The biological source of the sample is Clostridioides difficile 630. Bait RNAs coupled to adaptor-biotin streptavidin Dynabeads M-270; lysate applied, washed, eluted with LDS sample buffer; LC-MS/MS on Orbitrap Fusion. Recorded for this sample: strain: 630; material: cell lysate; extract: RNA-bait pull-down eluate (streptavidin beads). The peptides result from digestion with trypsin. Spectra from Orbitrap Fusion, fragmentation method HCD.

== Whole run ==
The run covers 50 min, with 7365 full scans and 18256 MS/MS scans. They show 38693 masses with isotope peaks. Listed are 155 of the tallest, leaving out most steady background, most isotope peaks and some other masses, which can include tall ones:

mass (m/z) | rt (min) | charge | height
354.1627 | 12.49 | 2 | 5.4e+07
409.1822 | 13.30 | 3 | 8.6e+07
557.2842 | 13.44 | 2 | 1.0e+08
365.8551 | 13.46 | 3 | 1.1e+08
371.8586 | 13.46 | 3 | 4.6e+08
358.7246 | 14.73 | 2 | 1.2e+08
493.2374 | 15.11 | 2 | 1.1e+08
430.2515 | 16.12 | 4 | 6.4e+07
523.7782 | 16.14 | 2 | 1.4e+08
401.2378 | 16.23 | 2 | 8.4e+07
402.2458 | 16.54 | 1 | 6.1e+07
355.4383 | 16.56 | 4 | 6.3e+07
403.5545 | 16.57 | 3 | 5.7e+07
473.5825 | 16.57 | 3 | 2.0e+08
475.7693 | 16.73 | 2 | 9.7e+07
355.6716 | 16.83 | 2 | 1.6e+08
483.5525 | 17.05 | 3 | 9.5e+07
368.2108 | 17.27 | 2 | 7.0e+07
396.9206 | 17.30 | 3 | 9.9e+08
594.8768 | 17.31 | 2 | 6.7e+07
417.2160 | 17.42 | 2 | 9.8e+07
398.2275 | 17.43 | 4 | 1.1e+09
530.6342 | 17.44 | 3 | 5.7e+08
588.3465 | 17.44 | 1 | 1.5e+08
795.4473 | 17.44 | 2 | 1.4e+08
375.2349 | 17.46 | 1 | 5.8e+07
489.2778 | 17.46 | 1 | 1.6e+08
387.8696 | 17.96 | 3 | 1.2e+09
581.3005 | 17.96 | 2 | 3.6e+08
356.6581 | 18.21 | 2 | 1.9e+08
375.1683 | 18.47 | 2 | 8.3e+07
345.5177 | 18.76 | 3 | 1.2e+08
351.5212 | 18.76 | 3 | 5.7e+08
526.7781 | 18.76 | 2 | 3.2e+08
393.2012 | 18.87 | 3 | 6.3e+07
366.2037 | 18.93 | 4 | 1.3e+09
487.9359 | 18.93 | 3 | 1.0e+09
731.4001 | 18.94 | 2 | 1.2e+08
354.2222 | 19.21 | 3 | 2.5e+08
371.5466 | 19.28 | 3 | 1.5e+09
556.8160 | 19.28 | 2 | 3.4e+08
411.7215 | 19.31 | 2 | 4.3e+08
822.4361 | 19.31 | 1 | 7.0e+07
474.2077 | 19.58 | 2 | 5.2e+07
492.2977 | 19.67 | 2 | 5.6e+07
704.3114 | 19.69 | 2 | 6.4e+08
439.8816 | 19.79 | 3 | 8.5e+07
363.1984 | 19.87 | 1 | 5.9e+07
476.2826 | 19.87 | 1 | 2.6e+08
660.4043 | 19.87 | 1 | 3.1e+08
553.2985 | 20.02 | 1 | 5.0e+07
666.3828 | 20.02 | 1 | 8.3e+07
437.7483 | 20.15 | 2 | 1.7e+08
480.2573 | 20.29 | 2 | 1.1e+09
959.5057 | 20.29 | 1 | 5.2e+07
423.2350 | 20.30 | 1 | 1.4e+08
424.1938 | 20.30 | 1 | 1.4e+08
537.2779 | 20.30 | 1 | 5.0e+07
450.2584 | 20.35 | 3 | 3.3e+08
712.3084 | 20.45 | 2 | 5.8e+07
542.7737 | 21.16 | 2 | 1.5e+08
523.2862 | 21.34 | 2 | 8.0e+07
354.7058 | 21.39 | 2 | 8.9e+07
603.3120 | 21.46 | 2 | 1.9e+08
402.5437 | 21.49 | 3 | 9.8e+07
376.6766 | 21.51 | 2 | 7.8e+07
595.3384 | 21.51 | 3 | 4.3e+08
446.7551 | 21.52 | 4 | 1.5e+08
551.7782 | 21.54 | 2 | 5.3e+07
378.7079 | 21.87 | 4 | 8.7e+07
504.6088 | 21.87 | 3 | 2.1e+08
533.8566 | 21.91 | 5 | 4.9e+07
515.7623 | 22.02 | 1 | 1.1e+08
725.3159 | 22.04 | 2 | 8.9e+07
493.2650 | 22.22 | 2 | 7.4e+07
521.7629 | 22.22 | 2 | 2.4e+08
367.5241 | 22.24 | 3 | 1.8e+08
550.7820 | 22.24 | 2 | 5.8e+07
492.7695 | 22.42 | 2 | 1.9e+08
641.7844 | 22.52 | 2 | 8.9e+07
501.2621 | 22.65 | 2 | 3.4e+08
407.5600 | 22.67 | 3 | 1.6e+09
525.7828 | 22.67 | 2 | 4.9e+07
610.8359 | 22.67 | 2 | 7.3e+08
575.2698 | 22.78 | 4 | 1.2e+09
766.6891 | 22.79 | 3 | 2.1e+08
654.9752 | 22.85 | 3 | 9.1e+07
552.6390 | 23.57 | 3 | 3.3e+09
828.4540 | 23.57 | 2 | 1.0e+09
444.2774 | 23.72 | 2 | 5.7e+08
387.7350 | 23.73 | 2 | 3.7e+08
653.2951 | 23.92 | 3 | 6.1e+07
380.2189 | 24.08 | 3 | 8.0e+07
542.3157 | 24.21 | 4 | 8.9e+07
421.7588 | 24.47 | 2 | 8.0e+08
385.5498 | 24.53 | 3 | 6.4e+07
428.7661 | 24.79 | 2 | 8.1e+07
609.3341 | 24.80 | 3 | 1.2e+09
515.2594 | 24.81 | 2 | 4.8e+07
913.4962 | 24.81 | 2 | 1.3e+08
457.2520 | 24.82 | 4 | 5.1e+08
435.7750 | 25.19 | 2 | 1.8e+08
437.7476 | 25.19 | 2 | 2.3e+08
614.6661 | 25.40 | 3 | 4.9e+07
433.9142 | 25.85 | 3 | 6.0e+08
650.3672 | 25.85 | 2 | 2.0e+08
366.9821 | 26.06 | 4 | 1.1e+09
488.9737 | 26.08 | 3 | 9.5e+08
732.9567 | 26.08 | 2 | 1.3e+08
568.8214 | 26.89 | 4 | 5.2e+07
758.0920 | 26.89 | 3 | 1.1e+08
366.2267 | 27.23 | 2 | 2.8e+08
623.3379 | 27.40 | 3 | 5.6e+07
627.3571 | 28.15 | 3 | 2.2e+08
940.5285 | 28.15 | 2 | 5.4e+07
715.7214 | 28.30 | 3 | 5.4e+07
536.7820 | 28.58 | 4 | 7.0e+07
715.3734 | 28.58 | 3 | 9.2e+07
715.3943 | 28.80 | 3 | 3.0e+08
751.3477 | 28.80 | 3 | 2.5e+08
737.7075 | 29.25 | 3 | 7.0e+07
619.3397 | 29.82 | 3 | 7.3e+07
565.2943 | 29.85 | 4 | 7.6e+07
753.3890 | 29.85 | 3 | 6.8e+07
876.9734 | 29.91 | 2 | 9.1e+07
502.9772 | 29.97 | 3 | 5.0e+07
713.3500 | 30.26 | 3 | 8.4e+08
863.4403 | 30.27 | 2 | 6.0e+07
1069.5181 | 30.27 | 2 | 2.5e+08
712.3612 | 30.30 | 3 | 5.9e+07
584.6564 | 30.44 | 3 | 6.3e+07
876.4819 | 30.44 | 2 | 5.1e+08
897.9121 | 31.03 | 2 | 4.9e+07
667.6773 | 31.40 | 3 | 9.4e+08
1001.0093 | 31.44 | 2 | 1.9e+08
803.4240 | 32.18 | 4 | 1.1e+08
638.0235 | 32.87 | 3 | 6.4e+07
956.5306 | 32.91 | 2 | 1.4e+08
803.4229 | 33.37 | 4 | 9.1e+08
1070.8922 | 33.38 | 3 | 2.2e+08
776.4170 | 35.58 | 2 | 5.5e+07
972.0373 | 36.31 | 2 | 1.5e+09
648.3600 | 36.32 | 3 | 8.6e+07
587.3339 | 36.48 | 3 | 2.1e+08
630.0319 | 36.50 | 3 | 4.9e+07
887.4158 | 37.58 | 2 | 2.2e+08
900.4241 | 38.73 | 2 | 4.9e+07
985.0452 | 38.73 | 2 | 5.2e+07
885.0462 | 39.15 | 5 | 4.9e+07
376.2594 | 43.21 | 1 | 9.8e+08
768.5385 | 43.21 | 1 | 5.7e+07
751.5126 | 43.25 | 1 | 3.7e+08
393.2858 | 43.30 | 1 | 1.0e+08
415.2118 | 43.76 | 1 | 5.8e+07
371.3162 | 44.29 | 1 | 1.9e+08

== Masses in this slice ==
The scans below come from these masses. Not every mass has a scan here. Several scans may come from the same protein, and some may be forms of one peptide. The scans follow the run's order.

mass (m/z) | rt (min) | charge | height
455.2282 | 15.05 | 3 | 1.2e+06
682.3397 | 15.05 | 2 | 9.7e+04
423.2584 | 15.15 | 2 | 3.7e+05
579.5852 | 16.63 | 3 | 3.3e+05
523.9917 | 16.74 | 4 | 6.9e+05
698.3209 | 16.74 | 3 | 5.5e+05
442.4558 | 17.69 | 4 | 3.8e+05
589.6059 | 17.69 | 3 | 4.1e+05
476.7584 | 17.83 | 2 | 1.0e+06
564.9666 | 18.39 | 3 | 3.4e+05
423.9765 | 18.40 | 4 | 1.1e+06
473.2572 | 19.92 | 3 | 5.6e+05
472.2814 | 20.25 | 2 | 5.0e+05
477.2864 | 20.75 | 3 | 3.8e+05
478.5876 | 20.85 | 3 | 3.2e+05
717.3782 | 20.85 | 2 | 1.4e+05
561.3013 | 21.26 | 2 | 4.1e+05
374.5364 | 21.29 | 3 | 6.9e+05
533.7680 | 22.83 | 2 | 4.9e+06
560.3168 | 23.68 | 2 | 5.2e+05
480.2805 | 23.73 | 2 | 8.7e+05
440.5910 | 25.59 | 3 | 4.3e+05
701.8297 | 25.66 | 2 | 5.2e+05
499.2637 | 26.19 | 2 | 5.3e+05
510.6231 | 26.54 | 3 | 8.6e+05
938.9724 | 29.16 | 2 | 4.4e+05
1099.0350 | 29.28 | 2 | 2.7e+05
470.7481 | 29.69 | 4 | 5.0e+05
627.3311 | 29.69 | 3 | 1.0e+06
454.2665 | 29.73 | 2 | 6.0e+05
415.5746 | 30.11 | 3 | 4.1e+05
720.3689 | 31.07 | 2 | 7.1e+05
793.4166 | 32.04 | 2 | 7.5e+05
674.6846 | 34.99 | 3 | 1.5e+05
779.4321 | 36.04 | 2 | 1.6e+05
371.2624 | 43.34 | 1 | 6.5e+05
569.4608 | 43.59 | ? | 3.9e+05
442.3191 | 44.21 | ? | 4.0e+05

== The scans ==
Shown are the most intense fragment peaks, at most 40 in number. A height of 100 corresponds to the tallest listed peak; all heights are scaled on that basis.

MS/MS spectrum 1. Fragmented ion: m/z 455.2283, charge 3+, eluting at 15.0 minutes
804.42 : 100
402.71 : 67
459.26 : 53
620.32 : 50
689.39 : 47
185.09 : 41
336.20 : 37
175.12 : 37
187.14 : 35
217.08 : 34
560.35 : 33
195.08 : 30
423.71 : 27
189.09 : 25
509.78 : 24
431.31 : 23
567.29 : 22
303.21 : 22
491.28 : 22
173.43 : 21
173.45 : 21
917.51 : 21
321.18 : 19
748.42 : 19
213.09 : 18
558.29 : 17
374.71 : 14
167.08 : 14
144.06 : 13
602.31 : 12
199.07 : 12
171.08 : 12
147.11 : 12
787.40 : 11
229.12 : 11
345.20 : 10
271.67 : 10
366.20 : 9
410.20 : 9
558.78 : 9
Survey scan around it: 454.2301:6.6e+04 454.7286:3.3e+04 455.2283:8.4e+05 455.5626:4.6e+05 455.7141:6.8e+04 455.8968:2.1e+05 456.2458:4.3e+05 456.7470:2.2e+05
Identified fragments: y1 = 175.12 | int TD-CO = 189.09 | int TD-H2O = 199.07 | b2-H2O = 213.09 | int TD = 217.08 | int LD = 229.12 | y4-H2O++ = 271.67 | y2 = 303.21 | y5-H2O++ = 336.20 | y5++ = 345.20 | y6++ = 402.71 | y3 = 431.31 | y7++ = 459.26 | y8++ = 509.78 | y9-H2O++ = 558.29 | y9-NH3++ = 558.78 | y4 = 560.35 | y9++ = 567.29 | y5 = 689.39 | y6-NH3 = 787.40 | y6 = 804.42 | y7 = 917.51
Likeliest peptide: ETDTLDEEKKR (99%)
Protein: Selenocysteine-specific elongation factor (selB, Q182I0)

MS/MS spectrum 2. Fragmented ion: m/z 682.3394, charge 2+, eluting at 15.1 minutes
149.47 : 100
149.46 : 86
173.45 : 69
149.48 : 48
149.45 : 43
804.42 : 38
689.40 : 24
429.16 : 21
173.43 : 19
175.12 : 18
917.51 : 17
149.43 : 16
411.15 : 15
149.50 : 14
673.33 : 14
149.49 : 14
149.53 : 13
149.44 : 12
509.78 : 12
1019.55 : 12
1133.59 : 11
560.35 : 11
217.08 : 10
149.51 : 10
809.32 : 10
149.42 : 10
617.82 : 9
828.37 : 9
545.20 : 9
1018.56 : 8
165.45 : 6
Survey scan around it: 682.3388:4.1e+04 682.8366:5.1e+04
The same neutral mass as scan 1, in a different charge state and at about the same time. The peaks in common include that scan's y1, y4, y5, y6, y7 and y8++.
Identified fragments: y1 = 175.12 | b4-H2O = 429.16 | y8++ = 509.78 | y4 = 560.35 | y10++ = 617.82 | parent-H2O++ = 673.33 | y5 = 689.40 | y6 = 804.42 | y7 = 917.51 | y8 = 1018.56 | y9 = 1133.59
Likeliest peptide: ETDTLDEEKKR (99%)
Protein: Selenocysteine-specific elongation factor (selB, Q182I0)

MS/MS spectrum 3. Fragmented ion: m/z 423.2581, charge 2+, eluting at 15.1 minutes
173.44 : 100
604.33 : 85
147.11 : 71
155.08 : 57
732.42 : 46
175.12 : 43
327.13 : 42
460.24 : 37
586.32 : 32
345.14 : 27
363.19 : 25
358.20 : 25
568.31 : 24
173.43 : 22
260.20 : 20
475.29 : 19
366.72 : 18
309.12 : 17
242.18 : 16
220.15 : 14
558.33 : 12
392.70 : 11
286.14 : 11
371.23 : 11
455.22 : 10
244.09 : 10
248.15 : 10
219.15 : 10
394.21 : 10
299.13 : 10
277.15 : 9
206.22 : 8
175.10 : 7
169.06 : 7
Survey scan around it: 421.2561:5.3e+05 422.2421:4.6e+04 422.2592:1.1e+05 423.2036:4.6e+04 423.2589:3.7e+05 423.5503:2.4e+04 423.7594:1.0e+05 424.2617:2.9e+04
Identified fragments: y1 = 147.11 | b2 = 242.18 | int EN = 244.09 | y2 = 260.20 | int ENT-H2O = 327.13 | int ENT = 345.14 | y6-NH3++ = 358.20 | y6++ = 366.72 | b3 = 371.23 | y4 = 475.29 | b5-H2O = 568.31 | b5 = 586.32 | y5 = 604.33 | y6 = 732.42
Likeliest peptide: LKENTIK (80%)
Protein: Selenocysteine-specific elongation factor (selB, Q182I0), if the peptide is right

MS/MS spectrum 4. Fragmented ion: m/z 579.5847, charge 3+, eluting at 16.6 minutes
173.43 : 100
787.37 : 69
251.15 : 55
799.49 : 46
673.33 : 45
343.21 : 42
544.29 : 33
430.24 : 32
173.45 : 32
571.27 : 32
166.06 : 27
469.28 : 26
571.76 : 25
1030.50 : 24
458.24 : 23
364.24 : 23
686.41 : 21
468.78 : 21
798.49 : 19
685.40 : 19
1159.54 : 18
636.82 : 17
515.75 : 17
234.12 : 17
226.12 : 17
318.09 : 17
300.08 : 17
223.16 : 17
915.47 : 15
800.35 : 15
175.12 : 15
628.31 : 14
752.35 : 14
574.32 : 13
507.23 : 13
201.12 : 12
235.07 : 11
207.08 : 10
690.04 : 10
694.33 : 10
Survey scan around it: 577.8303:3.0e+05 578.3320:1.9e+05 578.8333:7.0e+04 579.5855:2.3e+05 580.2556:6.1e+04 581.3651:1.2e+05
Identified fragments: y1 = 175.12 | a2 = 207.08 | b2 = 235.07 | int SDD-H2O = 300.08 | int SDD = 318.09 | y3 = 343.21 | y4 = 430.24 | y8++ = 458.24 | y9-NH3++ = 507.23 | y9++ = 515.75 | y5 = 544.29 | y10-H2O++ = 571.27 | y10-NH3++ = 571.76 | y11-NH3++ = 628.31 | y11++ = 636.82 | y6 = 673.33 | y12++ = 694.33 | y7 = 787.37 | y8 = 915.47 | y9 = 1030.50 | y10 = 1159.54
Likeliest peptide: M[+15.9949]SDDIEDKNENSPAR (99%)
Protein: Selenocysteine-specific elongation factor (selB, Q182I0)

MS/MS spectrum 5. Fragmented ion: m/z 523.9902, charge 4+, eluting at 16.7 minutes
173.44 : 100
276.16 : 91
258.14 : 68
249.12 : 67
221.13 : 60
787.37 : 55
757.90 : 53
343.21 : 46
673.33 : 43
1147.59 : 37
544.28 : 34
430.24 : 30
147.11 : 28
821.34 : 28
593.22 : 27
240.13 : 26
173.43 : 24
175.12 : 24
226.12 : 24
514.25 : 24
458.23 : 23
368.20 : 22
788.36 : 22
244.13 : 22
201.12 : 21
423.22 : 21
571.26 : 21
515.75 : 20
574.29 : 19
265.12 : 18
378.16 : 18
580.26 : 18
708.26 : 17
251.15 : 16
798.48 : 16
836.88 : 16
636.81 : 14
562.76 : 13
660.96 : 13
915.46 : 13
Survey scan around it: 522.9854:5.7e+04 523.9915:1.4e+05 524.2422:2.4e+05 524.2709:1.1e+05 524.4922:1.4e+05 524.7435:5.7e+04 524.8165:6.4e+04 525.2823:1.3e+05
Relative to scan 4, this peptide measures about 356.20 Da heavier. The peaks in common include that scan's y4, y5, y6, y7, y8, y8++, y9++ and y11++.
Identified fragments: y1 = 175.12 | a2 = 201.12 | y3 = 343.21 | y4 = 430.24 | y8++ = 458.23 | y9++ = 515.75 | y5 = 544.28 | y10-H2O++ = 571.26 | y10++ = 580.26 | y11++ = 636.81 | y6 = 673.33 | y7 = 787.37 | b7 = 821.34 | y8 = 915.46
Likeliest peptide: IDKM[+15.9949]SDDIEDKNENSPAR (99%)
Protein: Selenocysteine-specific elongation factor (selB, Q182I0)

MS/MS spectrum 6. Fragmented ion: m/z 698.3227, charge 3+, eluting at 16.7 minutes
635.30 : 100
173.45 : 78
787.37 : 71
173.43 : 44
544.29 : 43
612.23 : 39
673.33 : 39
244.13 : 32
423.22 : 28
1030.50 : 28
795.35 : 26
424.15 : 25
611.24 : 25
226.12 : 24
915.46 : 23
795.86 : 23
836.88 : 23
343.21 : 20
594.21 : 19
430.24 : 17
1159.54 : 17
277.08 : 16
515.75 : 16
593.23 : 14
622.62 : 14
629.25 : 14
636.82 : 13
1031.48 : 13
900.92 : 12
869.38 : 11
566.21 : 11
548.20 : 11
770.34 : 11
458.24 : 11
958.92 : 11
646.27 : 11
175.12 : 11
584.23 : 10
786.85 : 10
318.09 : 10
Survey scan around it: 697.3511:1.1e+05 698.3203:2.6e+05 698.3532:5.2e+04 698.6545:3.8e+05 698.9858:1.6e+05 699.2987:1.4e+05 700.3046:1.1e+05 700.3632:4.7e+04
Same neutral mass as scan 5, at another charge and at about the same time. Recurring here: scan 5's y4, y5, y6, y7, y8, y8++, y9++ and y11++.
Identified fragments: y1 = 175.12 | int SDD = 318.09 | y3 = 343.21 | y4 = 430.24 | y8++ = 458.24 | y9++ = 515.75 | y5 = 544.29 | y11++ = 636.82 | y6 = 673.33 | y7-NH3 = 770.34 | y14-NH3++ = 786.85 | y7 = 787.37 | y14++ = 795.35 | y8 = 915.46 | y9 = 1030.50 | y10 = 1159.54
Likeliest peptide: IDKM[+15.9949]SDDIEDKNENSPAR (99%)
Protein: Selenocysteine-specific elongation factor (selB, Q182I0)

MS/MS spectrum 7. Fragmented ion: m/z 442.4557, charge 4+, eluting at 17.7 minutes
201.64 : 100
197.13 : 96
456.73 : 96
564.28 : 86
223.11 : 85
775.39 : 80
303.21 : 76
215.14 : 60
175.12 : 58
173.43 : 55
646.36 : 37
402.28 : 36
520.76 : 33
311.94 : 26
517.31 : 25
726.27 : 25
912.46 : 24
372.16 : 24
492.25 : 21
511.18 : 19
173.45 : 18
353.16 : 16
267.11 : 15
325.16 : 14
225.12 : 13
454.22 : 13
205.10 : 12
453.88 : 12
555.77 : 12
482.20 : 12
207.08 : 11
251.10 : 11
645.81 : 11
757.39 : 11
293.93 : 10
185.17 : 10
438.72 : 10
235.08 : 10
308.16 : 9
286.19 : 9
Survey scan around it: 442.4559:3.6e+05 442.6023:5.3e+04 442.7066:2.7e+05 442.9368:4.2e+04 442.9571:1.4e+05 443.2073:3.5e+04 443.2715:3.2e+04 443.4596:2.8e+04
Identified fragments: y1 = 175.12 | y3++ = 201.64 | int M[+15.9949]S-CO = 207.08 | a2 = 215.14 | int SY-CO = 223.11 | b2-H2O = 225.12 | int M[+15.9949]S = 235.08 | int SY = 251.10 | int HE = 267.11 | y2-NH3 = 286.19 | y2 = 303.21 | int SGAH = 353.16 | b3-H2O = 372.16 | y3 = 402.28 | y7++ = 456.73 | y8++ = 492.25 | int HEED = 511.18 | y4 = 517.31 | y9++ = 520.76 | y10++ = 564.28 | y11++ = 645.81 | y5 = 646.36 | y6-H2O = 757.39 | y6 = 775.39 | y7 = 912.46
Likeliest peptide: EIM[+15.9949]SYSGAHEEDVKR (99%)
Protein: Selenocysteine-specific elongation factor (selB, Q182I0)

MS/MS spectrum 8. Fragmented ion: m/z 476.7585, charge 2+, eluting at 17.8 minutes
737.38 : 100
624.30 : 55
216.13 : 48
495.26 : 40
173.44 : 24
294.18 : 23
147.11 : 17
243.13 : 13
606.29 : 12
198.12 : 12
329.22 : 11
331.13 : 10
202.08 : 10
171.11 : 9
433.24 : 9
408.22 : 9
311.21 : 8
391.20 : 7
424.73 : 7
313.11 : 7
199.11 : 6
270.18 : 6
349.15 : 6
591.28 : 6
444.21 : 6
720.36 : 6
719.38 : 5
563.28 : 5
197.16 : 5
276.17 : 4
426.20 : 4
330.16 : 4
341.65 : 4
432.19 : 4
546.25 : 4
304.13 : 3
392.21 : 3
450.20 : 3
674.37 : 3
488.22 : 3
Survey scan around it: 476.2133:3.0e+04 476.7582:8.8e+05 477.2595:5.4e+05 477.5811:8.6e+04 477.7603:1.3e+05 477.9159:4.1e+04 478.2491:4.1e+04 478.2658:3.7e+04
Identified fragments: y1 = 147.11 | b2-H2O = 198.12 | b2-NH3 = 199.11 | int SN = 202.08 | b2 = 216.13 | int IE = 243.13 | y2-H2O = 276.17 | y2 = 294.18 | b3-H2O = 311.21 | int ESN-H2O = 313.11 | b3 = 329.22 | int IES = 330.16 | int ESN = 331.13 | int SNF = 349.15 | y3-NH3 = 391.20 | y3 = 408.22 | y7-NH3++ = 424.73 | y7++ = 433.24 | int IESN = 444.21 | y4 = 495.26 | y5-H2O = 606.29 | y5 = 624.30 | y6-NH3 = 720.36 | y6 = 737.38
Likeliest peptide: SKIESNFK (99%)
Protein: Selenocysteine-specific elongation factor (selB, Q182I0)

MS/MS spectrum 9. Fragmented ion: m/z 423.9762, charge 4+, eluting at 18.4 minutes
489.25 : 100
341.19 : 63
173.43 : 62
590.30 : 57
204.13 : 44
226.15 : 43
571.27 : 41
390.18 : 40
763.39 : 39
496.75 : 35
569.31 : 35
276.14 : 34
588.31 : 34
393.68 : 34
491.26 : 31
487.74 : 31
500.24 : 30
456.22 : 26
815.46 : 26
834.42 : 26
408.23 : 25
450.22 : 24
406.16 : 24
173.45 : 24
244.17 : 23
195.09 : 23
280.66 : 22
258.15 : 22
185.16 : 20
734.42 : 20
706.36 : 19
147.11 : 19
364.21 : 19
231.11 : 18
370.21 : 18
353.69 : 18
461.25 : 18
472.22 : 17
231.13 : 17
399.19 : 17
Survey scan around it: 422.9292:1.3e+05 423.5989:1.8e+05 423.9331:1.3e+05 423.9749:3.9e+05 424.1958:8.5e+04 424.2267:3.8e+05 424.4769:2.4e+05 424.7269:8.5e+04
Identified fragments: y1 = 147.11 | int GH = 195.09 | y2 = 204.13 | b2 = 276.14 | y3 = 341.19 | y6++ = 353.69 | b3 = 390.18 | y4 = 456.22 | a4 = 461.25 | b4-NH3 = 472.22 | y10-H2O++ = 487.74 | b4 = 489.25 | y10++ = 496.75 | y5 = 569.31 | b5 = 588.31 | y6 = 706.36 | y7 = 763.39 | y8 = 834.42
Likeliest peptide: M[+15.9949]KNVVIGTAGHIDHGK (99%)
Protein: Selenocysteine-specific elongation factor (selB, Q182I0)

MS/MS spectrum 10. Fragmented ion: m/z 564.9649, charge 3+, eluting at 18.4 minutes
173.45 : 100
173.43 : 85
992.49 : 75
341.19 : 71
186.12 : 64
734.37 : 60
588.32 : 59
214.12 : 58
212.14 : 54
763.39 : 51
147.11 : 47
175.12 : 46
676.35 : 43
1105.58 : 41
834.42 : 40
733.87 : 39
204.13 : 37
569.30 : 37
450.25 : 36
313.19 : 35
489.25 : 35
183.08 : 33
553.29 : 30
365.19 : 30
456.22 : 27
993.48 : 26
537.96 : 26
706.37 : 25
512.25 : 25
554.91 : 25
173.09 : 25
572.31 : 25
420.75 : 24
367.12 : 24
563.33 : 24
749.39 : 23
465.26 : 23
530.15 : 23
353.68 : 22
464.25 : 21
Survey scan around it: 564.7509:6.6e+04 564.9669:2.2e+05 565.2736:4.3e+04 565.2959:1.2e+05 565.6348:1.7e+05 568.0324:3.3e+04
Same neutral mass as scan 9, at another charge and at about the same time. Shared peaks include scan 9's y2, y3, y4, y5, y6, y6++, y7 and y8.
Identified fragments: y1 = 147.11 | y2-H2O = 186.12 | y2 = 204.13 | b2-CH4SO = 212.14 | int NVV = 313.19 | y3 = 341.19 | y6++ = 353.68 | y4 = 456.22 | b4 = 489.25 | y11++ = 553.29 | y5 = 569.30 | b5 = 588.32 | y6 = 706.37 | y7 = 763.39 | y8 = 834.42 | y10 = 992.49 | y11 = 1105.58
Likeliest peptide: M[+15.9949]KNVVIGTAGHIDHGK (99%)
Protein: Selenocysteine-specific elongation factor (selB, Q182I0)

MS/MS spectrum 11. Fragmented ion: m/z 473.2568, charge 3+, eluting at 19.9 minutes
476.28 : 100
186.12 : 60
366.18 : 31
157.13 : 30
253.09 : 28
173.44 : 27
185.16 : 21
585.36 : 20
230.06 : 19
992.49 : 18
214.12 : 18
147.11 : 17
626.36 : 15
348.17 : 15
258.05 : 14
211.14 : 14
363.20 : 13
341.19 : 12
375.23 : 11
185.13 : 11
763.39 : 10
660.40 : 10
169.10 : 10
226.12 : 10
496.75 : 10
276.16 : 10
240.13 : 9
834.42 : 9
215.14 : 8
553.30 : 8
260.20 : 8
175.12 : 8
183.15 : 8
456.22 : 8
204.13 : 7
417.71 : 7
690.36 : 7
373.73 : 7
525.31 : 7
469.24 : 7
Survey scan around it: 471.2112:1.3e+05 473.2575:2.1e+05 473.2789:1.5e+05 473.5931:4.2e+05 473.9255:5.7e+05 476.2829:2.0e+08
Against scan 10, the neutral mass is about 275.12 Da lighter. The peaks in common include scan 10's y1, y2, y3, y4, y7, y8, y10 and y11++. Moved by the same mass: that scan's b4 to 214.12 (b2 here).
Identified fragments: y1 = 147.11 | a2 = 186.12 | y2 = 204.13 | b2 = 214.12 | y3 = 341.19 | int HID = 366.18 | y8++ = 417.71 | y4 = 456.22 | y10++ = 496.75 | y11++ = 553.30 | y7 = 763.39 | y8 = 834.42 | y10 = 992.49
Likeliest peptide: NVVIGTAGHIDHGK (99%)
Protein: Selenocysteine-specific elongation factor (selB, Q182I0)

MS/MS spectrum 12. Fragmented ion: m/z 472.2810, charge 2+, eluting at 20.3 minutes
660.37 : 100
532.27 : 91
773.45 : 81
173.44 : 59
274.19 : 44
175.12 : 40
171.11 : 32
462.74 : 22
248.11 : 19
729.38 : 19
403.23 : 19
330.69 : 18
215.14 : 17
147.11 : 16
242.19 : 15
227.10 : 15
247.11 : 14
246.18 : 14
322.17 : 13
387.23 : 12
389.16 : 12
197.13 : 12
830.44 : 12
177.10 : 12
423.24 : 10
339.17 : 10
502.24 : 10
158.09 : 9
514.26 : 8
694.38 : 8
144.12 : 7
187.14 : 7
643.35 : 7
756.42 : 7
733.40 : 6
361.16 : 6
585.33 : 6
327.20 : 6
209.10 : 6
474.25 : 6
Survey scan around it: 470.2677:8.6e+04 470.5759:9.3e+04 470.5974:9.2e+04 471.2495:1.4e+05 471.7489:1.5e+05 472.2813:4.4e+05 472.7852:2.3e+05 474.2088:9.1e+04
Identified fragments: y1-NH3 = 158.09 | b2 = 171.11 | y1 = 175.12 | int LK = 242.19 | y2 = 274.19 | y5-NH3++ = 322.17 | y5++ = 330.69 | y6++ = 387.23 | y3 = 403.23 | y4-H2O = 514.26 | y4 = 532.27 | y5-NH3 = 643.35 | y5 = 660.37 | y6-NH3 = 756.42 | y6 = 773.45
Likeliest peptide: GILKEEVR (99%)
Protein: Selenocysteine-specific elongation factor (selB, Q182I0)

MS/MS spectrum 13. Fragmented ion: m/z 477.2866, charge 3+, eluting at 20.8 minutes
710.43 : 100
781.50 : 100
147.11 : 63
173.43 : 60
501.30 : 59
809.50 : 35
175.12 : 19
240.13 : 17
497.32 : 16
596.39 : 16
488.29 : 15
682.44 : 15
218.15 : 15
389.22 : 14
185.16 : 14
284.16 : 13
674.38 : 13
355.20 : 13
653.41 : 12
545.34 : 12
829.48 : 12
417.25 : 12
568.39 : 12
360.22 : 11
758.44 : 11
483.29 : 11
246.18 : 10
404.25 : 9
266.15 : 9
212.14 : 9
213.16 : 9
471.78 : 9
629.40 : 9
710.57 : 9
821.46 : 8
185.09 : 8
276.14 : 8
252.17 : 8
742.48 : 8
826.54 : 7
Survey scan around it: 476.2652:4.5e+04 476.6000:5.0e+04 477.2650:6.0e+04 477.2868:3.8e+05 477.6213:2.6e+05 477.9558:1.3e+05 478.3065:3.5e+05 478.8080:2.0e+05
Identified fragments: y1 = 147.11 | b2-CH4SO = 212.14 | y2 = 218.15 | int PSV-H2O = 266.15 | b2 = 276.14 | int PSV = 284.16 | int EKP = 355.20 | b3 = 389.22 | y4 = 404.25 | y9++ = 471.78 | y5-H2O = 483.29 | b4 = 488.29 | y5 = 501.30 | y6 = 629.40 | y7 = 758.44 | y8 = 829.48
Likeliest peptide: M[+15.9949]KLVLAEKPSVAK (99%)
Protein: DNA topoisomerase (CD630_24040, Q181Z2)

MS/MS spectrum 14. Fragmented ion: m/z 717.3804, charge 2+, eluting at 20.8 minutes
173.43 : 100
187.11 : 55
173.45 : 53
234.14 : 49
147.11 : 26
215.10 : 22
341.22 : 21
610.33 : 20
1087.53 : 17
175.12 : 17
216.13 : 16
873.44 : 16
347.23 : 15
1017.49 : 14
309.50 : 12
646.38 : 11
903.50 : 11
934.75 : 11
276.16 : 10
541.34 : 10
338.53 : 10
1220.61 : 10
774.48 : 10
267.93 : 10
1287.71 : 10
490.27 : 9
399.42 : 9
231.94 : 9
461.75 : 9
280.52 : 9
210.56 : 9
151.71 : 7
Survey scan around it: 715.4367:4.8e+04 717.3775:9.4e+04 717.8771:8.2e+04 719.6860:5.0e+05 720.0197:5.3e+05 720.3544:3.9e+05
Identified fragments: y1 = 147.11 | a2 = 187.11 | b2 = 215.10 | y2-H2O = 216.13 | y2 = 234.14 | y3 = 347.23 | y11++ = 610.33 | y6 = 646.38 | y7 = 774.48 | y8 = 903.50 | b10 = 1087.53
Likeliest peptide: DVTNTEKEVAISK (95%)
Protein: DNA topoisomerase (CD630_24040, Q181Z2)

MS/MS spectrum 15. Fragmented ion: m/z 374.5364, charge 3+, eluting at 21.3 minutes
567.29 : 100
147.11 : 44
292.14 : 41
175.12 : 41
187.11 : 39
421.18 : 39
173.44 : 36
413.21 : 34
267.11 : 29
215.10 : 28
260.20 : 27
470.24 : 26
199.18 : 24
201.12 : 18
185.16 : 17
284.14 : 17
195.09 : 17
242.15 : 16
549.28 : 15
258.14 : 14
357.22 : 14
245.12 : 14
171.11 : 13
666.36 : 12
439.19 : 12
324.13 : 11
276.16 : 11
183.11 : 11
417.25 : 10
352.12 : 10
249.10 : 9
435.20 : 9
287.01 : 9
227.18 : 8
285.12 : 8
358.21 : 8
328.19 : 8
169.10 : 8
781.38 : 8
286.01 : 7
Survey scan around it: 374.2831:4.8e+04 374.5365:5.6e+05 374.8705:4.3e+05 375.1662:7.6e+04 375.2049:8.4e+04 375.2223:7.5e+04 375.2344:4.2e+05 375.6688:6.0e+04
Identified fragments: y1 = 147.11 | b3 = 242.15 | y2-H2O = 258.14 | y2 = 276.16 | y5++ = 284.14 | int PGH = 292.14 | int GHE = 324.13 | int IVD = 328.19 | y3 = 413.21 | int PGHE = 421.18 | y4 = 470.24 | y5-H2O = 549.28 | y5 = 567.29 | y6 = 666.36 | y7 = 781.38
Likeliest peptide: AGIVDVPGHEK (99%)
Protein: Selenocysteine-specific elongation factor (selB, Q182I0)

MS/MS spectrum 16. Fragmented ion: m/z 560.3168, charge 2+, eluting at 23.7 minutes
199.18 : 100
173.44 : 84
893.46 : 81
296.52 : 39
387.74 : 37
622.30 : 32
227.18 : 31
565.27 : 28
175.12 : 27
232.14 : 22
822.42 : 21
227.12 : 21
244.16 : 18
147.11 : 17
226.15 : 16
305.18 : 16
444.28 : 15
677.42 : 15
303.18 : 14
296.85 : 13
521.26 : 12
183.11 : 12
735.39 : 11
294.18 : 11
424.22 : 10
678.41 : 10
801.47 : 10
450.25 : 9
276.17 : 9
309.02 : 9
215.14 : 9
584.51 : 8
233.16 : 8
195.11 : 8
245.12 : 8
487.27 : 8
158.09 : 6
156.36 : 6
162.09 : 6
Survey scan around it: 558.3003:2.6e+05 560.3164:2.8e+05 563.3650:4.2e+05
Identified fragments: y1 = 147.11 | a2 = 199.18 | b2 = 227.18 | y3 = 305.18 | y5 = 521.26 | y6 = 622.30 | y7 = 735.39 | y8 = 822.42 | y9 = 893.46
Likeliest peptide: IIASITSETGK (99%)
Protein: DNA topoisomerase (CD630_24040, Q181Z2)

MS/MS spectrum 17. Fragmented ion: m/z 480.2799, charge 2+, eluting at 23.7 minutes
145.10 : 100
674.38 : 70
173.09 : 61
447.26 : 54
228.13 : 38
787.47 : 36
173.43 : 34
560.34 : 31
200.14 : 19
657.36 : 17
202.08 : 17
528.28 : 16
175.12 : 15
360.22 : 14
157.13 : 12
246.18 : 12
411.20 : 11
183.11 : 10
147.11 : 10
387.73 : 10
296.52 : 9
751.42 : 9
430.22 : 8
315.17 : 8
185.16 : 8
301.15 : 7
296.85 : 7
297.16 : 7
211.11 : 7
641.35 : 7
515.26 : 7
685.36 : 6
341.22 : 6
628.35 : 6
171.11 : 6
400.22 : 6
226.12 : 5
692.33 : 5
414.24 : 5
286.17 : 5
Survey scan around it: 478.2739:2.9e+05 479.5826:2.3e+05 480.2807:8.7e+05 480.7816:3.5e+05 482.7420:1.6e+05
Identified fragments: a2 = 145.10 | y1 = 147.11 | b2 = 173.09 | int IN-CO = 200.14 | int SN = 202.08 | int IN = 228.13 | y2 = 246.18 | b3 = 286.17 | int NIS-H2O = 297.16 | int SNV = 301.15 | int NIS = 315.17 | int INI = 341.22 | y3 = 360.22 | b4 = 400.22 | int ISNV = 414.24 | y4 = 447.26 | y5 = 560.34 | y6-NH3 = 657.36 | y6 = 674.38 | y7 = 787.47
Likeliest peptide: TAINISNVK (99%)
Protein: Selenocysteine-specific elongation factor (selB, Q182I0)

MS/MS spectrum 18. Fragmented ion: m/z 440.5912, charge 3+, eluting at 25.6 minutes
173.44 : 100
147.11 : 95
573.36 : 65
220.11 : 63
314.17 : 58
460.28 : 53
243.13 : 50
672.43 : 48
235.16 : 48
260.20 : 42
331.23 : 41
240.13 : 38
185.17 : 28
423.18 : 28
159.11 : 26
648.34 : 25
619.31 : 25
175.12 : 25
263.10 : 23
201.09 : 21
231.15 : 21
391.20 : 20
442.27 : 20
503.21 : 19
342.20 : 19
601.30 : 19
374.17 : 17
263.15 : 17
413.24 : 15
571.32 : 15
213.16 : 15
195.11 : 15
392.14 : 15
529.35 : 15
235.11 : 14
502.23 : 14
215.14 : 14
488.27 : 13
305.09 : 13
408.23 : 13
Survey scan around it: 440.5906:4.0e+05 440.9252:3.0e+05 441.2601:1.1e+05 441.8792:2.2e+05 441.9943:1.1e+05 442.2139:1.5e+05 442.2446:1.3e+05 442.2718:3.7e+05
Identified fragments: y1 = 147.11 | y2 = 260.20 | int IEA = 314.17 | y3 = 331.23 | int VIE = 342.20 | b3-NH3 = 374.17 | b3 = 391.20 | int FDE = 392.14 | int VIEA = 413.24 | y4-H2O = 442.27 | y4 = 460.28 | b4-H2O = 502.23 | b4-NH3 = 503.21 | y5 = 573.36 | b5 = 648.34 | y6 = 672.43
Likeliest peptide: KFDEKVIEALK (99%)
Protein: Selenocysteine-specific elongation factor (selB, Q182I0)

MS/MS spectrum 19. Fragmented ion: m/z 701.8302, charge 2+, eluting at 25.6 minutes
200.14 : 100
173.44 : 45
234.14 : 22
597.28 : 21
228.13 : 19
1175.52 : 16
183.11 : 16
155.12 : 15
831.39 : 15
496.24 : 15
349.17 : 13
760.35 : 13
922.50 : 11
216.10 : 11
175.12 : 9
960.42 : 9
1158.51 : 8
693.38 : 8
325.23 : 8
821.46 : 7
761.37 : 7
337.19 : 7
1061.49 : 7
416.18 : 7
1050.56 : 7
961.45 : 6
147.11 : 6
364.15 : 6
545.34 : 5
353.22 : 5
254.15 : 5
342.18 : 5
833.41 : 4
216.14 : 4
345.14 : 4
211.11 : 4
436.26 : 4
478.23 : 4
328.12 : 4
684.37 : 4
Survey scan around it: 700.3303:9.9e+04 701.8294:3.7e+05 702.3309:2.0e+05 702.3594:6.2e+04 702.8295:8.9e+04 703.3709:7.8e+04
Identified fragments: y1 = 147.11 | a2 = 200.14 | b2-NH3 = 211.11 | int NT = 216.10 | y2-H2O = 216.14 | b2 = 228.13 | y2 = 234.14 | b3 = 342.18 | int NTE = 345.14 | y3 = 349.17 | int EAY = 364.15 | y4-H2O = 478.23 | y4 = 496.24 | y5 = 597.28 | y6 = 760.35 | y7 = 831.39 | y8 = 960.42 | y9 = 1061.49 | y10-NH3 = 1158.51 | y10 = 1175.52
Likeliest peptide: NINTEAYTFDSK (99%)
Protein: DNA topoisomerase (CD630_24040, Q181Z2)

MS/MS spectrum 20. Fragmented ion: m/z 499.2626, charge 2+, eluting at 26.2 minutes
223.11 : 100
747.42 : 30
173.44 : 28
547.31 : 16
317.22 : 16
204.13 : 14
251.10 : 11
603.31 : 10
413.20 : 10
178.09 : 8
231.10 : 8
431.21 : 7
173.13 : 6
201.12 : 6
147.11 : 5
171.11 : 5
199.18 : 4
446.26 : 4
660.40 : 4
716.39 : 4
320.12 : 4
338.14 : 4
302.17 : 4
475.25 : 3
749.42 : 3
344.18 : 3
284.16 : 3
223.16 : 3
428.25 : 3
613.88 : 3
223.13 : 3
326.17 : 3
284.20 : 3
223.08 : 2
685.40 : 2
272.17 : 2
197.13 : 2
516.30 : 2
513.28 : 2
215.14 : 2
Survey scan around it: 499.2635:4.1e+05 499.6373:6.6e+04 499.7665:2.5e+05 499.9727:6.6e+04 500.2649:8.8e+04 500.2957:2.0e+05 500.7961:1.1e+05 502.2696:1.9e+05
Identified fragments: y1 = 147.11 | int LG = 171.11 | int SI-CO = 173.13 | int IT-H2O = 197.13 | int SI = 201.12 | y2 = 204.13 | int IT = 215.14 | a2 = 223.11 | int TE = 231.10 | b2 = 251.10 | int SIT-H2O = 284.16 | int SIT = 302.17 | y3 = 317.22 | b3-H2O = 320.12 | int ITE-H2O = 326.17 | b3 = 338.14 | int ITE = 344.18 | y4-H2O = 428.25 | int SITE = 431.21 | y4 = 446.26 | y5 = 547.31 | y6 = 660.40 | y7 = 747.42
Likeliest peptide: SYSITELGK (99%)
Protein: DNA topoisomerase (CD630_24040, Q181Z2)

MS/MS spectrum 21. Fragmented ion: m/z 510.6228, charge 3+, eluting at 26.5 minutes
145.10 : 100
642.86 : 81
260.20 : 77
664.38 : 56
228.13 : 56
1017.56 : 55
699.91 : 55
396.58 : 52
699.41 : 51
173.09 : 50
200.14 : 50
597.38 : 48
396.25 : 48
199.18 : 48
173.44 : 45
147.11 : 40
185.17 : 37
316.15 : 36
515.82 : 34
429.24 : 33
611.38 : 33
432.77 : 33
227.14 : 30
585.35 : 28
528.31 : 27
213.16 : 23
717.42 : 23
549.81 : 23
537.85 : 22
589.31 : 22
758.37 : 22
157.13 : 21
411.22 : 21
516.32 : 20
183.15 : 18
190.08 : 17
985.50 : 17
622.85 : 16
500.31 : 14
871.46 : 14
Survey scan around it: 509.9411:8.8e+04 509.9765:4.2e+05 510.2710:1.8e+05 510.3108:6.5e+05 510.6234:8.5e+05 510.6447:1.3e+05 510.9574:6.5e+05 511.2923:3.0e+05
Against scan 17, this peptide measures about 570.30 Da heavier. Shared peaks include scan 17's b2 and y1. Moved by the same mass: scan 17's y4 to 1017.56 (y9 here).
Identified fragments: a2 = 145.10 | y1 = 147.11 | b2 = 173.09 | y2 = 260.20 | y5 = 589.31 | y11++ = 622.85 | y6-H2O = 699.41 | y6 = 717.42 | y9 = 1017.56
Likeliest peptide: TAINISNVKVDDIK (99%)
Protein: Selenocysteine-specific elongation factor (selB, Q182I0)

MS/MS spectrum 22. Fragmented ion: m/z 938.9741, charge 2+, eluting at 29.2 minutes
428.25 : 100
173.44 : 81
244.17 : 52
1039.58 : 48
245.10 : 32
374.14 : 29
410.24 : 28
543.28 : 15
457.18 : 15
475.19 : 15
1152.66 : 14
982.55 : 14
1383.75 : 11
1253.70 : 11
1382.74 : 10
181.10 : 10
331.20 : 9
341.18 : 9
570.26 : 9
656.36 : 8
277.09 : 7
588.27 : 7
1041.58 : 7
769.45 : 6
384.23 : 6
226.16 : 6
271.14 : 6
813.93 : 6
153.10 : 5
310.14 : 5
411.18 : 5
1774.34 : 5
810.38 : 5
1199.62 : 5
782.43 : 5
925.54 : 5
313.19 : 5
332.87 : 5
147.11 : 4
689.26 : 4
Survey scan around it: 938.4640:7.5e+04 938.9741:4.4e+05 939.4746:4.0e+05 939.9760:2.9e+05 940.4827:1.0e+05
Identified fragments: y1 = 147.11 | y2-H2O = 226.16 | y2 = 244.17 | int PM[+15.9949] = 245.10 | int GGGV = 271.14 | int M[+15.9949]E = 277.09 | y3-H2O = 313.19 | y3 = 331.20 | int PM[+15.9949]E = 374.14 | y4-H2O = 410.24 | y4 = 428.25 | int PM[+15.9949]ET = 475.19 | y5 = 543.28 | int PM[+15.9949]ETI = 588.27 | y6 = 656.36 | y7 = 769.45 | y16++ = 813.93 | y9 = 925.54 | y10 = 982.55 | y11 = 1039.58 | y12 = 1152.66 | y13 = 1253.70 | y14 = 1382.74 | y14 isotope = 1383.75
Likeliest peptide: YSPM[+15.9949]ETIGGGVIIDPSPK (99%)
Protein: Selenocysteine-specific elongation factor (selB, Q182I0)

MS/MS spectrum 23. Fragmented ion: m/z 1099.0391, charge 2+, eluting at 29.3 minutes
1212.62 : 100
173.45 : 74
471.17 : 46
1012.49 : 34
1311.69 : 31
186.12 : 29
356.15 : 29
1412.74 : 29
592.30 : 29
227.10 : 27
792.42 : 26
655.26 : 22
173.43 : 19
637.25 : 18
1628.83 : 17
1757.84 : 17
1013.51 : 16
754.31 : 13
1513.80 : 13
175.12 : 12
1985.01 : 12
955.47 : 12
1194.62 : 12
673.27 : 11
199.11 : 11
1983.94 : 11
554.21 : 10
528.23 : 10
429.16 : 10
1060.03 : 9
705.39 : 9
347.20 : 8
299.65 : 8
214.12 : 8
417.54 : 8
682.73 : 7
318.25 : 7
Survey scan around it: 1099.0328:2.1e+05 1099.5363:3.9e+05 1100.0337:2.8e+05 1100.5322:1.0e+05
Identified fragments: y1 = 175.12 | a2 = 186.12 | int PE-CO = 199.11 | b2 = 214.12 | int PE = 227.10 | y3 = 347.20 | int PEE = 356.15 | int PEED = 471.17 | y6 = 592.30 | y7 = 705.39 | y8 = 792.42 | y9 = 955.47 | y10 = 1012.49 | y12-H2O = 1194.62 | y12 = 1212.62 | y13 = 1311.69 | y14 = 1412.74 | y15 = 1513.80 | y16 = 1628.83 | y17 = 1757.84 | y19 = 1983.94
Likeliest peptide: NVPEEDTTVLSGYSIGTSATR (99%)
Protein: DNA topoisomerase (CD630_24040, Q181Z2)

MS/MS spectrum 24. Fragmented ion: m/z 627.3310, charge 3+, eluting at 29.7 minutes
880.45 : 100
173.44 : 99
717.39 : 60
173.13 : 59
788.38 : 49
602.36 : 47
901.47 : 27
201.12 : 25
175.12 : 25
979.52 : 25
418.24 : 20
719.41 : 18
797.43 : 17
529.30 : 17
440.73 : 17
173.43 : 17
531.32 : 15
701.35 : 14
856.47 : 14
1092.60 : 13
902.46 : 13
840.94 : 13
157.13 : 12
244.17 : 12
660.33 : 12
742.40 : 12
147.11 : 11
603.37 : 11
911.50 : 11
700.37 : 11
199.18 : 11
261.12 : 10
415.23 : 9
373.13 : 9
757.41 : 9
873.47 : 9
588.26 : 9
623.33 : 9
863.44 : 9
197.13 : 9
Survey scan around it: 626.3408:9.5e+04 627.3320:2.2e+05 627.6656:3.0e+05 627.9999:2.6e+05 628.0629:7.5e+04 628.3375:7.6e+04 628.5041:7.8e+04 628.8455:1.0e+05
Identified fragments: a2 = 173.13 | y1 = 175.12 | b2 = 201.12 | int DEQ = 373.13 | y3 = 418.24 | y7++ = 440.73 | y4 = 531.32 | y5 = 602.36 | y6 = 717.39 | b7 = 788.38 | a8 = 873.47 | y7 = 880.45 | b8 = 901.47 | y8 = 979.52 | y9 = 1092.60
Likeliest peptide: SLSKDEQLVYDAIKDR (99%)
Protein: DNA topoisomerase (CD630_24040, Q181Z2)

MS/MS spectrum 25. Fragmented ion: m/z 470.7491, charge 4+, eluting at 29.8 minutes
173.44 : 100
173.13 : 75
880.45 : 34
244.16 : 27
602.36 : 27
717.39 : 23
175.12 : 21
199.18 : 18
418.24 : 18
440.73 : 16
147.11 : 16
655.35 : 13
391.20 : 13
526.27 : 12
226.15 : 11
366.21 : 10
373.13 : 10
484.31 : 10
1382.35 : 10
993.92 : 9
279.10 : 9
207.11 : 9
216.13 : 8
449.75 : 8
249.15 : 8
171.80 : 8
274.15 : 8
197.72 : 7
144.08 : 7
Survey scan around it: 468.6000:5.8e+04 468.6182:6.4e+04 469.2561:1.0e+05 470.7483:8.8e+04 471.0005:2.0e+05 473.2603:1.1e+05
The same neutral mass as scan 24, at another charge and at about the same time. Shared peaks include that scan's y1, y3, y5, y6, y7 and y7++.
Identified fragments: a2 = 173.13 | y1 = 175.12 | int DEQ = 373.13 | y3 = 418.24 | y7++ = 440.73 | y5 = 602.36 | y6 = 717.39 | y7 = 880.45
Likeliest peptide: SLSKDEQLVYDAIKDR (90%)
Protein: DNA topoisomerase (CD630_24040, Q181Z2)

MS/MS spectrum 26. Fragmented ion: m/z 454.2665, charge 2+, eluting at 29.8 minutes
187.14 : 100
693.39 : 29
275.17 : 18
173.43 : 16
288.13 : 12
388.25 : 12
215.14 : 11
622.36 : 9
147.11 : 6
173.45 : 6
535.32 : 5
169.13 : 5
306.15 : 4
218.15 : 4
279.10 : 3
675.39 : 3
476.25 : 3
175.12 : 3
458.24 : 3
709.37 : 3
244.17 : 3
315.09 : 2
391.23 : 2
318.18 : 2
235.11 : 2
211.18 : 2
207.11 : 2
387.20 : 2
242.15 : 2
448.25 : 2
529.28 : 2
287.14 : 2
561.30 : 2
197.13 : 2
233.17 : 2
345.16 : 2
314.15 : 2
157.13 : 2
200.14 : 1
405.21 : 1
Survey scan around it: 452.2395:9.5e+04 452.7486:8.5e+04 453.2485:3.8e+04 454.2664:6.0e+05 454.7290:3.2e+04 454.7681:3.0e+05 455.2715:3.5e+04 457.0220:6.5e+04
Identified fragments: y1 = 147.11 | a2 = 187.14 | b2-H2O = 197.13 | y2-H2O = 200.14 | int SF-CO = 207.11 | b2 = 215.14 | y2 = 218.15 | int SF = 235.11 | int LGA = 242.15 | y3 = 275.17 | int ASF-H2O = 288.13 | int ASF = 306.15 | int FLG = 318.18 | y4 = 388.25 | y5 = 535.32 | y6 = 622.36 | y7-H2O = 675.39 | y7 = 693.39
Likeliest peptide: TIASFLGAK (99%)
Protein: DNA topoisomerase (CD630_24040, Q181Z2)

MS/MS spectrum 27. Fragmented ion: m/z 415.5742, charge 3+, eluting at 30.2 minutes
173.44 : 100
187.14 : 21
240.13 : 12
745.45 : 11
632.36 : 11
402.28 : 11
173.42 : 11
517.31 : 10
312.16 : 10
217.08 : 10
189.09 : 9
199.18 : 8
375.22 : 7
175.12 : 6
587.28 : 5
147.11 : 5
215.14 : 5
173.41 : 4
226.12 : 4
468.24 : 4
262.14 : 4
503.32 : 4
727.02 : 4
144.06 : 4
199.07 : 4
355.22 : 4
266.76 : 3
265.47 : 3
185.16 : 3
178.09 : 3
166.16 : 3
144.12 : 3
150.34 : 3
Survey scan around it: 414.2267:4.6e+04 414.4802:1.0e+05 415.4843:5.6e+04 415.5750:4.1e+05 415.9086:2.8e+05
Identified fragments: y1 = 147.11 | y2 = 262.14 | y3 = 375.22 | y4 = 503.32 | y5 = 632.36 | y6 = 745.45
Likeliest peptide: GIDTLIEKIDK (90%)
Protein: Selenocysteine-specific elongation factor (selB, Q182I0)

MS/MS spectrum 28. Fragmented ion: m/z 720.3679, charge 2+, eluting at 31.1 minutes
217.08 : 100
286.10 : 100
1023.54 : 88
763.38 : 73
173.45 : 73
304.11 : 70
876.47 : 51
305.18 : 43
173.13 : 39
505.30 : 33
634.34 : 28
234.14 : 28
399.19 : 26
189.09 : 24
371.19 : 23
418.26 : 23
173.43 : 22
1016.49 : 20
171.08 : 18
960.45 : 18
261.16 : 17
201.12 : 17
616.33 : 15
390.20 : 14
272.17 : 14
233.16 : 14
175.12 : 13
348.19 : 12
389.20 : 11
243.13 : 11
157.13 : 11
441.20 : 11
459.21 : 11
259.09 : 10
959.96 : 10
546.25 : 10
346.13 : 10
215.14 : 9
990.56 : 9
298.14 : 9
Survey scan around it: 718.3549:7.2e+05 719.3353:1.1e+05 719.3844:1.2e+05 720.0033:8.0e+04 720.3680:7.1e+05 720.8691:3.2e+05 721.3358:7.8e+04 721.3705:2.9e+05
Identified fragments: int SI-CO = 173.13 | a2 = 189.09 | int SI = 201.12 | int LE-CO = 215.14 | b2 = 217.08 | int IF-CO = 233.16 | y2 = 234.14 | int LE = 243.13 | int EE = 259.09 | int IF = 261.16 | b3-H2O = 286.10 | b3 = 304.11 | y3 = 305.18 | int EES = 346.13 | int SIF = 348.19 | int FLE = 390.20 | b4-H2O = 399.19 | y4 = 418.26 | y5 = 505.30 | b5-H2O = 546.25 | y6-H2O = 616.33 | y6 = 634.34 | y7 = 763.38 | y8 = 876.47 | y9 = 1023.54
Likeliest peptide: TDSIFLEESLASK (99%)
Protein: DNA topoisomerase (CD630_24040, Q181Z2)

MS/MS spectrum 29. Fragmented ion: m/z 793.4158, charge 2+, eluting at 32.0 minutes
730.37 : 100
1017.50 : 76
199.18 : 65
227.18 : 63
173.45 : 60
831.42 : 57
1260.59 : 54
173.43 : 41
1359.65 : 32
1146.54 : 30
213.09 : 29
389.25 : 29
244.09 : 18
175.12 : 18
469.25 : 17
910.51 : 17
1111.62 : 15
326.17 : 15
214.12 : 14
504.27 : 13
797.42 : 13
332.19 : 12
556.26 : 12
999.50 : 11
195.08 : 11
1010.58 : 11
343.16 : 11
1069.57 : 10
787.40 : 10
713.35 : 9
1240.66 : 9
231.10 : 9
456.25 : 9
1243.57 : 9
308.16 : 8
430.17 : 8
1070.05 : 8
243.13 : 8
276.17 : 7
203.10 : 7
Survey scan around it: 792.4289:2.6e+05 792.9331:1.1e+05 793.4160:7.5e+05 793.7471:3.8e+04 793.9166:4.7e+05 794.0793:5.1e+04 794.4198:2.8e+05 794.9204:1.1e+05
Identified fragments: y1 = 175.12 | a2 = 199.18 | int VN = 214.12 | b2 = 227.18 | int NE = 244.09 | y2 = 276.17 | int VNE = 343.16 | y3 = 389.25 | int NEW = 430.17 | int LVNE = 456.25 | y4 = 504.27 | int PEDIT = 556.26 | y6-NH3 = 713.35 | y6 = 730.37 | y7 = 831.42 | y8 = 1017.50 | y9 = 1146.54 | y10-NH3 = 1243.57 | y10 = 1260.59 | y11 = 1359.65
Likeliest peptide: ILVNEWTPEDITR (99%)
Protein: DNA topoisomerase (CD630_24040, Q181Z2)

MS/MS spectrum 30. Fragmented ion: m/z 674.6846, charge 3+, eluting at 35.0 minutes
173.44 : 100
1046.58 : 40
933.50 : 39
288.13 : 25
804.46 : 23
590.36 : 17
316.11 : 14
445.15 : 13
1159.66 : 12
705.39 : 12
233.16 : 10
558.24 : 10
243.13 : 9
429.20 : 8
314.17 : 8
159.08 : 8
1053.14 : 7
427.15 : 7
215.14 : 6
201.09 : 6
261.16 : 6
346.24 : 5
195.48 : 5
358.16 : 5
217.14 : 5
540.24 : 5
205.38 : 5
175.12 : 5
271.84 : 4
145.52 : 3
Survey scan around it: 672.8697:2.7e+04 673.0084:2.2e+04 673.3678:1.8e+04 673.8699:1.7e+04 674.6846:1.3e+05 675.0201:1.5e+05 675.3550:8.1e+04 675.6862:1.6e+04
Identified fragments: b2 = 159.08 | y1 = 175.12 | int AE = 201.09 | int LE-CO = 215.14 | int FL-CO = 233.16 | int LE = 243.13 | int FL = 261.16 | b3-H2O = 288.13 | int AEI = 314.17 | int EDA = 316.11 | int LED = 358.16 | int LEDA = 429.20 | int EDAE = 445.15 | y5 = 590.36 | y6 = 705.39 | y7 = 804.46 | y8 = 933.50 | y9 = 1046.58 | y10 = 1159.66
Likeliest peptide: GTFLEDAEIIEVDSISKR (90%)
Protein: Selenocysteine-specific elongation factor (selB, Q182I0)

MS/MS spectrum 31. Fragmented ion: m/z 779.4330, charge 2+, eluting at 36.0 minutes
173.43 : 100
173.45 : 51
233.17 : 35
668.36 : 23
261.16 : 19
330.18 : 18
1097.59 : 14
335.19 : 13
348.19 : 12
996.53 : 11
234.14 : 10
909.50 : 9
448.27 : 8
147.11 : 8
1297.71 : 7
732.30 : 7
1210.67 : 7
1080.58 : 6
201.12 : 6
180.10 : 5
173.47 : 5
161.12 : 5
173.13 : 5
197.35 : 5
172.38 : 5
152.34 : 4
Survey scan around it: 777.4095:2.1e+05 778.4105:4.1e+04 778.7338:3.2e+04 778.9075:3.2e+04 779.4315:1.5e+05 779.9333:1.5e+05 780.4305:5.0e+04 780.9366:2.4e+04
Identified fragments: y1 = 147.11 | int SL-CO = 173.13 | int SL = 201.12 | a2 = 233.17 | y2 = 234.14 | b2 = 261.16 | b3-H2O = 330.18 | y3 = 335.19 | b3 = 348.19 | y4 = 448.27 | y6 = 668.36 | y8 = 909.50 | y9 = 996.53 | y10 = 1097.59 | y11 = 1210.67 | y12 = 1297.71
Likeliest peptide: LFSLTSLQGYITSK (99%)
Protein: DNA topoisomerase (CD630_24040, Q181Z2)

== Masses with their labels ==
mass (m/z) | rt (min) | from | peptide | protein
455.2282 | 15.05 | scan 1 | ETDTLDEEKKR | selB
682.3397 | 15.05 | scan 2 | ETDTLDEEKKR | selB
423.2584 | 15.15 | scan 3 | LKENTIK (uncertain) | selB, if the peptide is right
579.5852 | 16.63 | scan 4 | M[+15.9949]SDDIEDKNENSPAR | selB
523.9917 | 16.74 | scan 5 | IDKM[+15.9949]SDDIEDKNENSPAR | selB
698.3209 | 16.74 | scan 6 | IDKM[+15.9949]SDDIEDKNENSPAR | selB
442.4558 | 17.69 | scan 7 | EIM[+15.9949]SYSGAHEEDVKR | selB
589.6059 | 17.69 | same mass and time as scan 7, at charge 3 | EIM[+15.9949]SYSGAHEEDVKR | selB
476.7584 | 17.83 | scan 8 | SKIESNFK | selB
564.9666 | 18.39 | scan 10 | M[+15.9949]KNVVIGTAGHIDHGK | selB
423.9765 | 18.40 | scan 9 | M[+15.9949]KNVVIGTAGHIDHGK | selB
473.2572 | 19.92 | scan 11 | NVVIGTAGHIDHGK | selB
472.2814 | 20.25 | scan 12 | GILKEEVR | selB
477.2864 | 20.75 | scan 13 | M[+15.9949]KLVLAEKPSVAK | DNA topoisomerase (Q181Z2)
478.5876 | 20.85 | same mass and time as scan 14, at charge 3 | DVTNTEKEVAISK | DNA topoisomerase (Q181Z2)
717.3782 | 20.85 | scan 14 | DVTNTEKEVAISK | DNA topoisomerase (Q181Z2)
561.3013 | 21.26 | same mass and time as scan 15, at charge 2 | AGIVDVPGHEK | selB
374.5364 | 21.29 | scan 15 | AGIVDVPGHEK | selB
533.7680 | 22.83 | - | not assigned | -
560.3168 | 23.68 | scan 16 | IIASITSETGK | DNA topoisomerase (Q181Z2)
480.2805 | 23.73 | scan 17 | TAINISNVK | selB
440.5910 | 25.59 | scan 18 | KFDEKVIEALK | selB
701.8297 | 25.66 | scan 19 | NINTEAYTFDSK | DNA topoisomerase (Q181Z2)
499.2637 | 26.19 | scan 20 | SYSITELGK | DNA topoisomerase (Q181Z2)
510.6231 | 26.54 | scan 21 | TAINISNVKVDDIK | selB
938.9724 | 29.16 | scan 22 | YSPM[+15.9949]ETIGGGVIIDPSPK | selB
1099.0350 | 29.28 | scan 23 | NVPEEDTTVLSGYSIGTSATR | DNA topoisomerase (Q181Z2)
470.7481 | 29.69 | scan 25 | SLSKDEQLVYDAIKDR | DNA topoisomerase (Q181Z2)
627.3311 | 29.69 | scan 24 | SLSKDEQLVYDAIKDR | DNA topoisomerase (Q181Z2)
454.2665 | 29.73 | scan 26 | TIASFLGAK | DNA topoisomerase (Q181Z2)
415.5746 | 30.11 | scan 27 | GIDTLIEKIDK | selB
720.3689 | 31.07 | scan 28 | TDSIFLEESLASK | DNA topoisomerase (Q181Z2)
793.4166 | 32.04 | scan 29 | ILVNEWTPEDITR | DNA topoisomerase (Q181Z2)
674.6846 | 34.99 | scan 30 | GTFLEDAEIIEVDSISKR | selB
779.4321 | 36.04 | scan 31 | LFSLTSLQGYITSK | DNA topoisomerase (Q181Z2)
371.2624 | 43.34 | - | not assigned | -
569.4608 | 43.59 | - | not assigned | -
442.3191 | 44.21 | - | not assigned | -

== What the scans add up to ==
- Scans 1, 2, 4, 5, 6, 7, 8, 9, 10, 11, 12, 15, 17, 18, 21, 22, 27 and 30: 15 peptides of Selenocysteine-specific elongation factor (selB, Q182I0). These scans cover residues 1-16, 27-37, 56-66, 138-181, 242-255, 342-359, 363-373, 400-414 and 461-476 of its 627 residues. Scan 3 may belong here too.
- Scans 13, 14, 16, 19, 20, 23, 24, 25, 26, 28, 29 and 31: 11 peptides of DNA topoisomerase (CD630_24040, Q181Z2). These scans cover residues 1-22, 131-143, 252-262, 278-291, 322-334, 381-396, 488-508, 527-535, 594-605 and 620-632 of its 742 residues.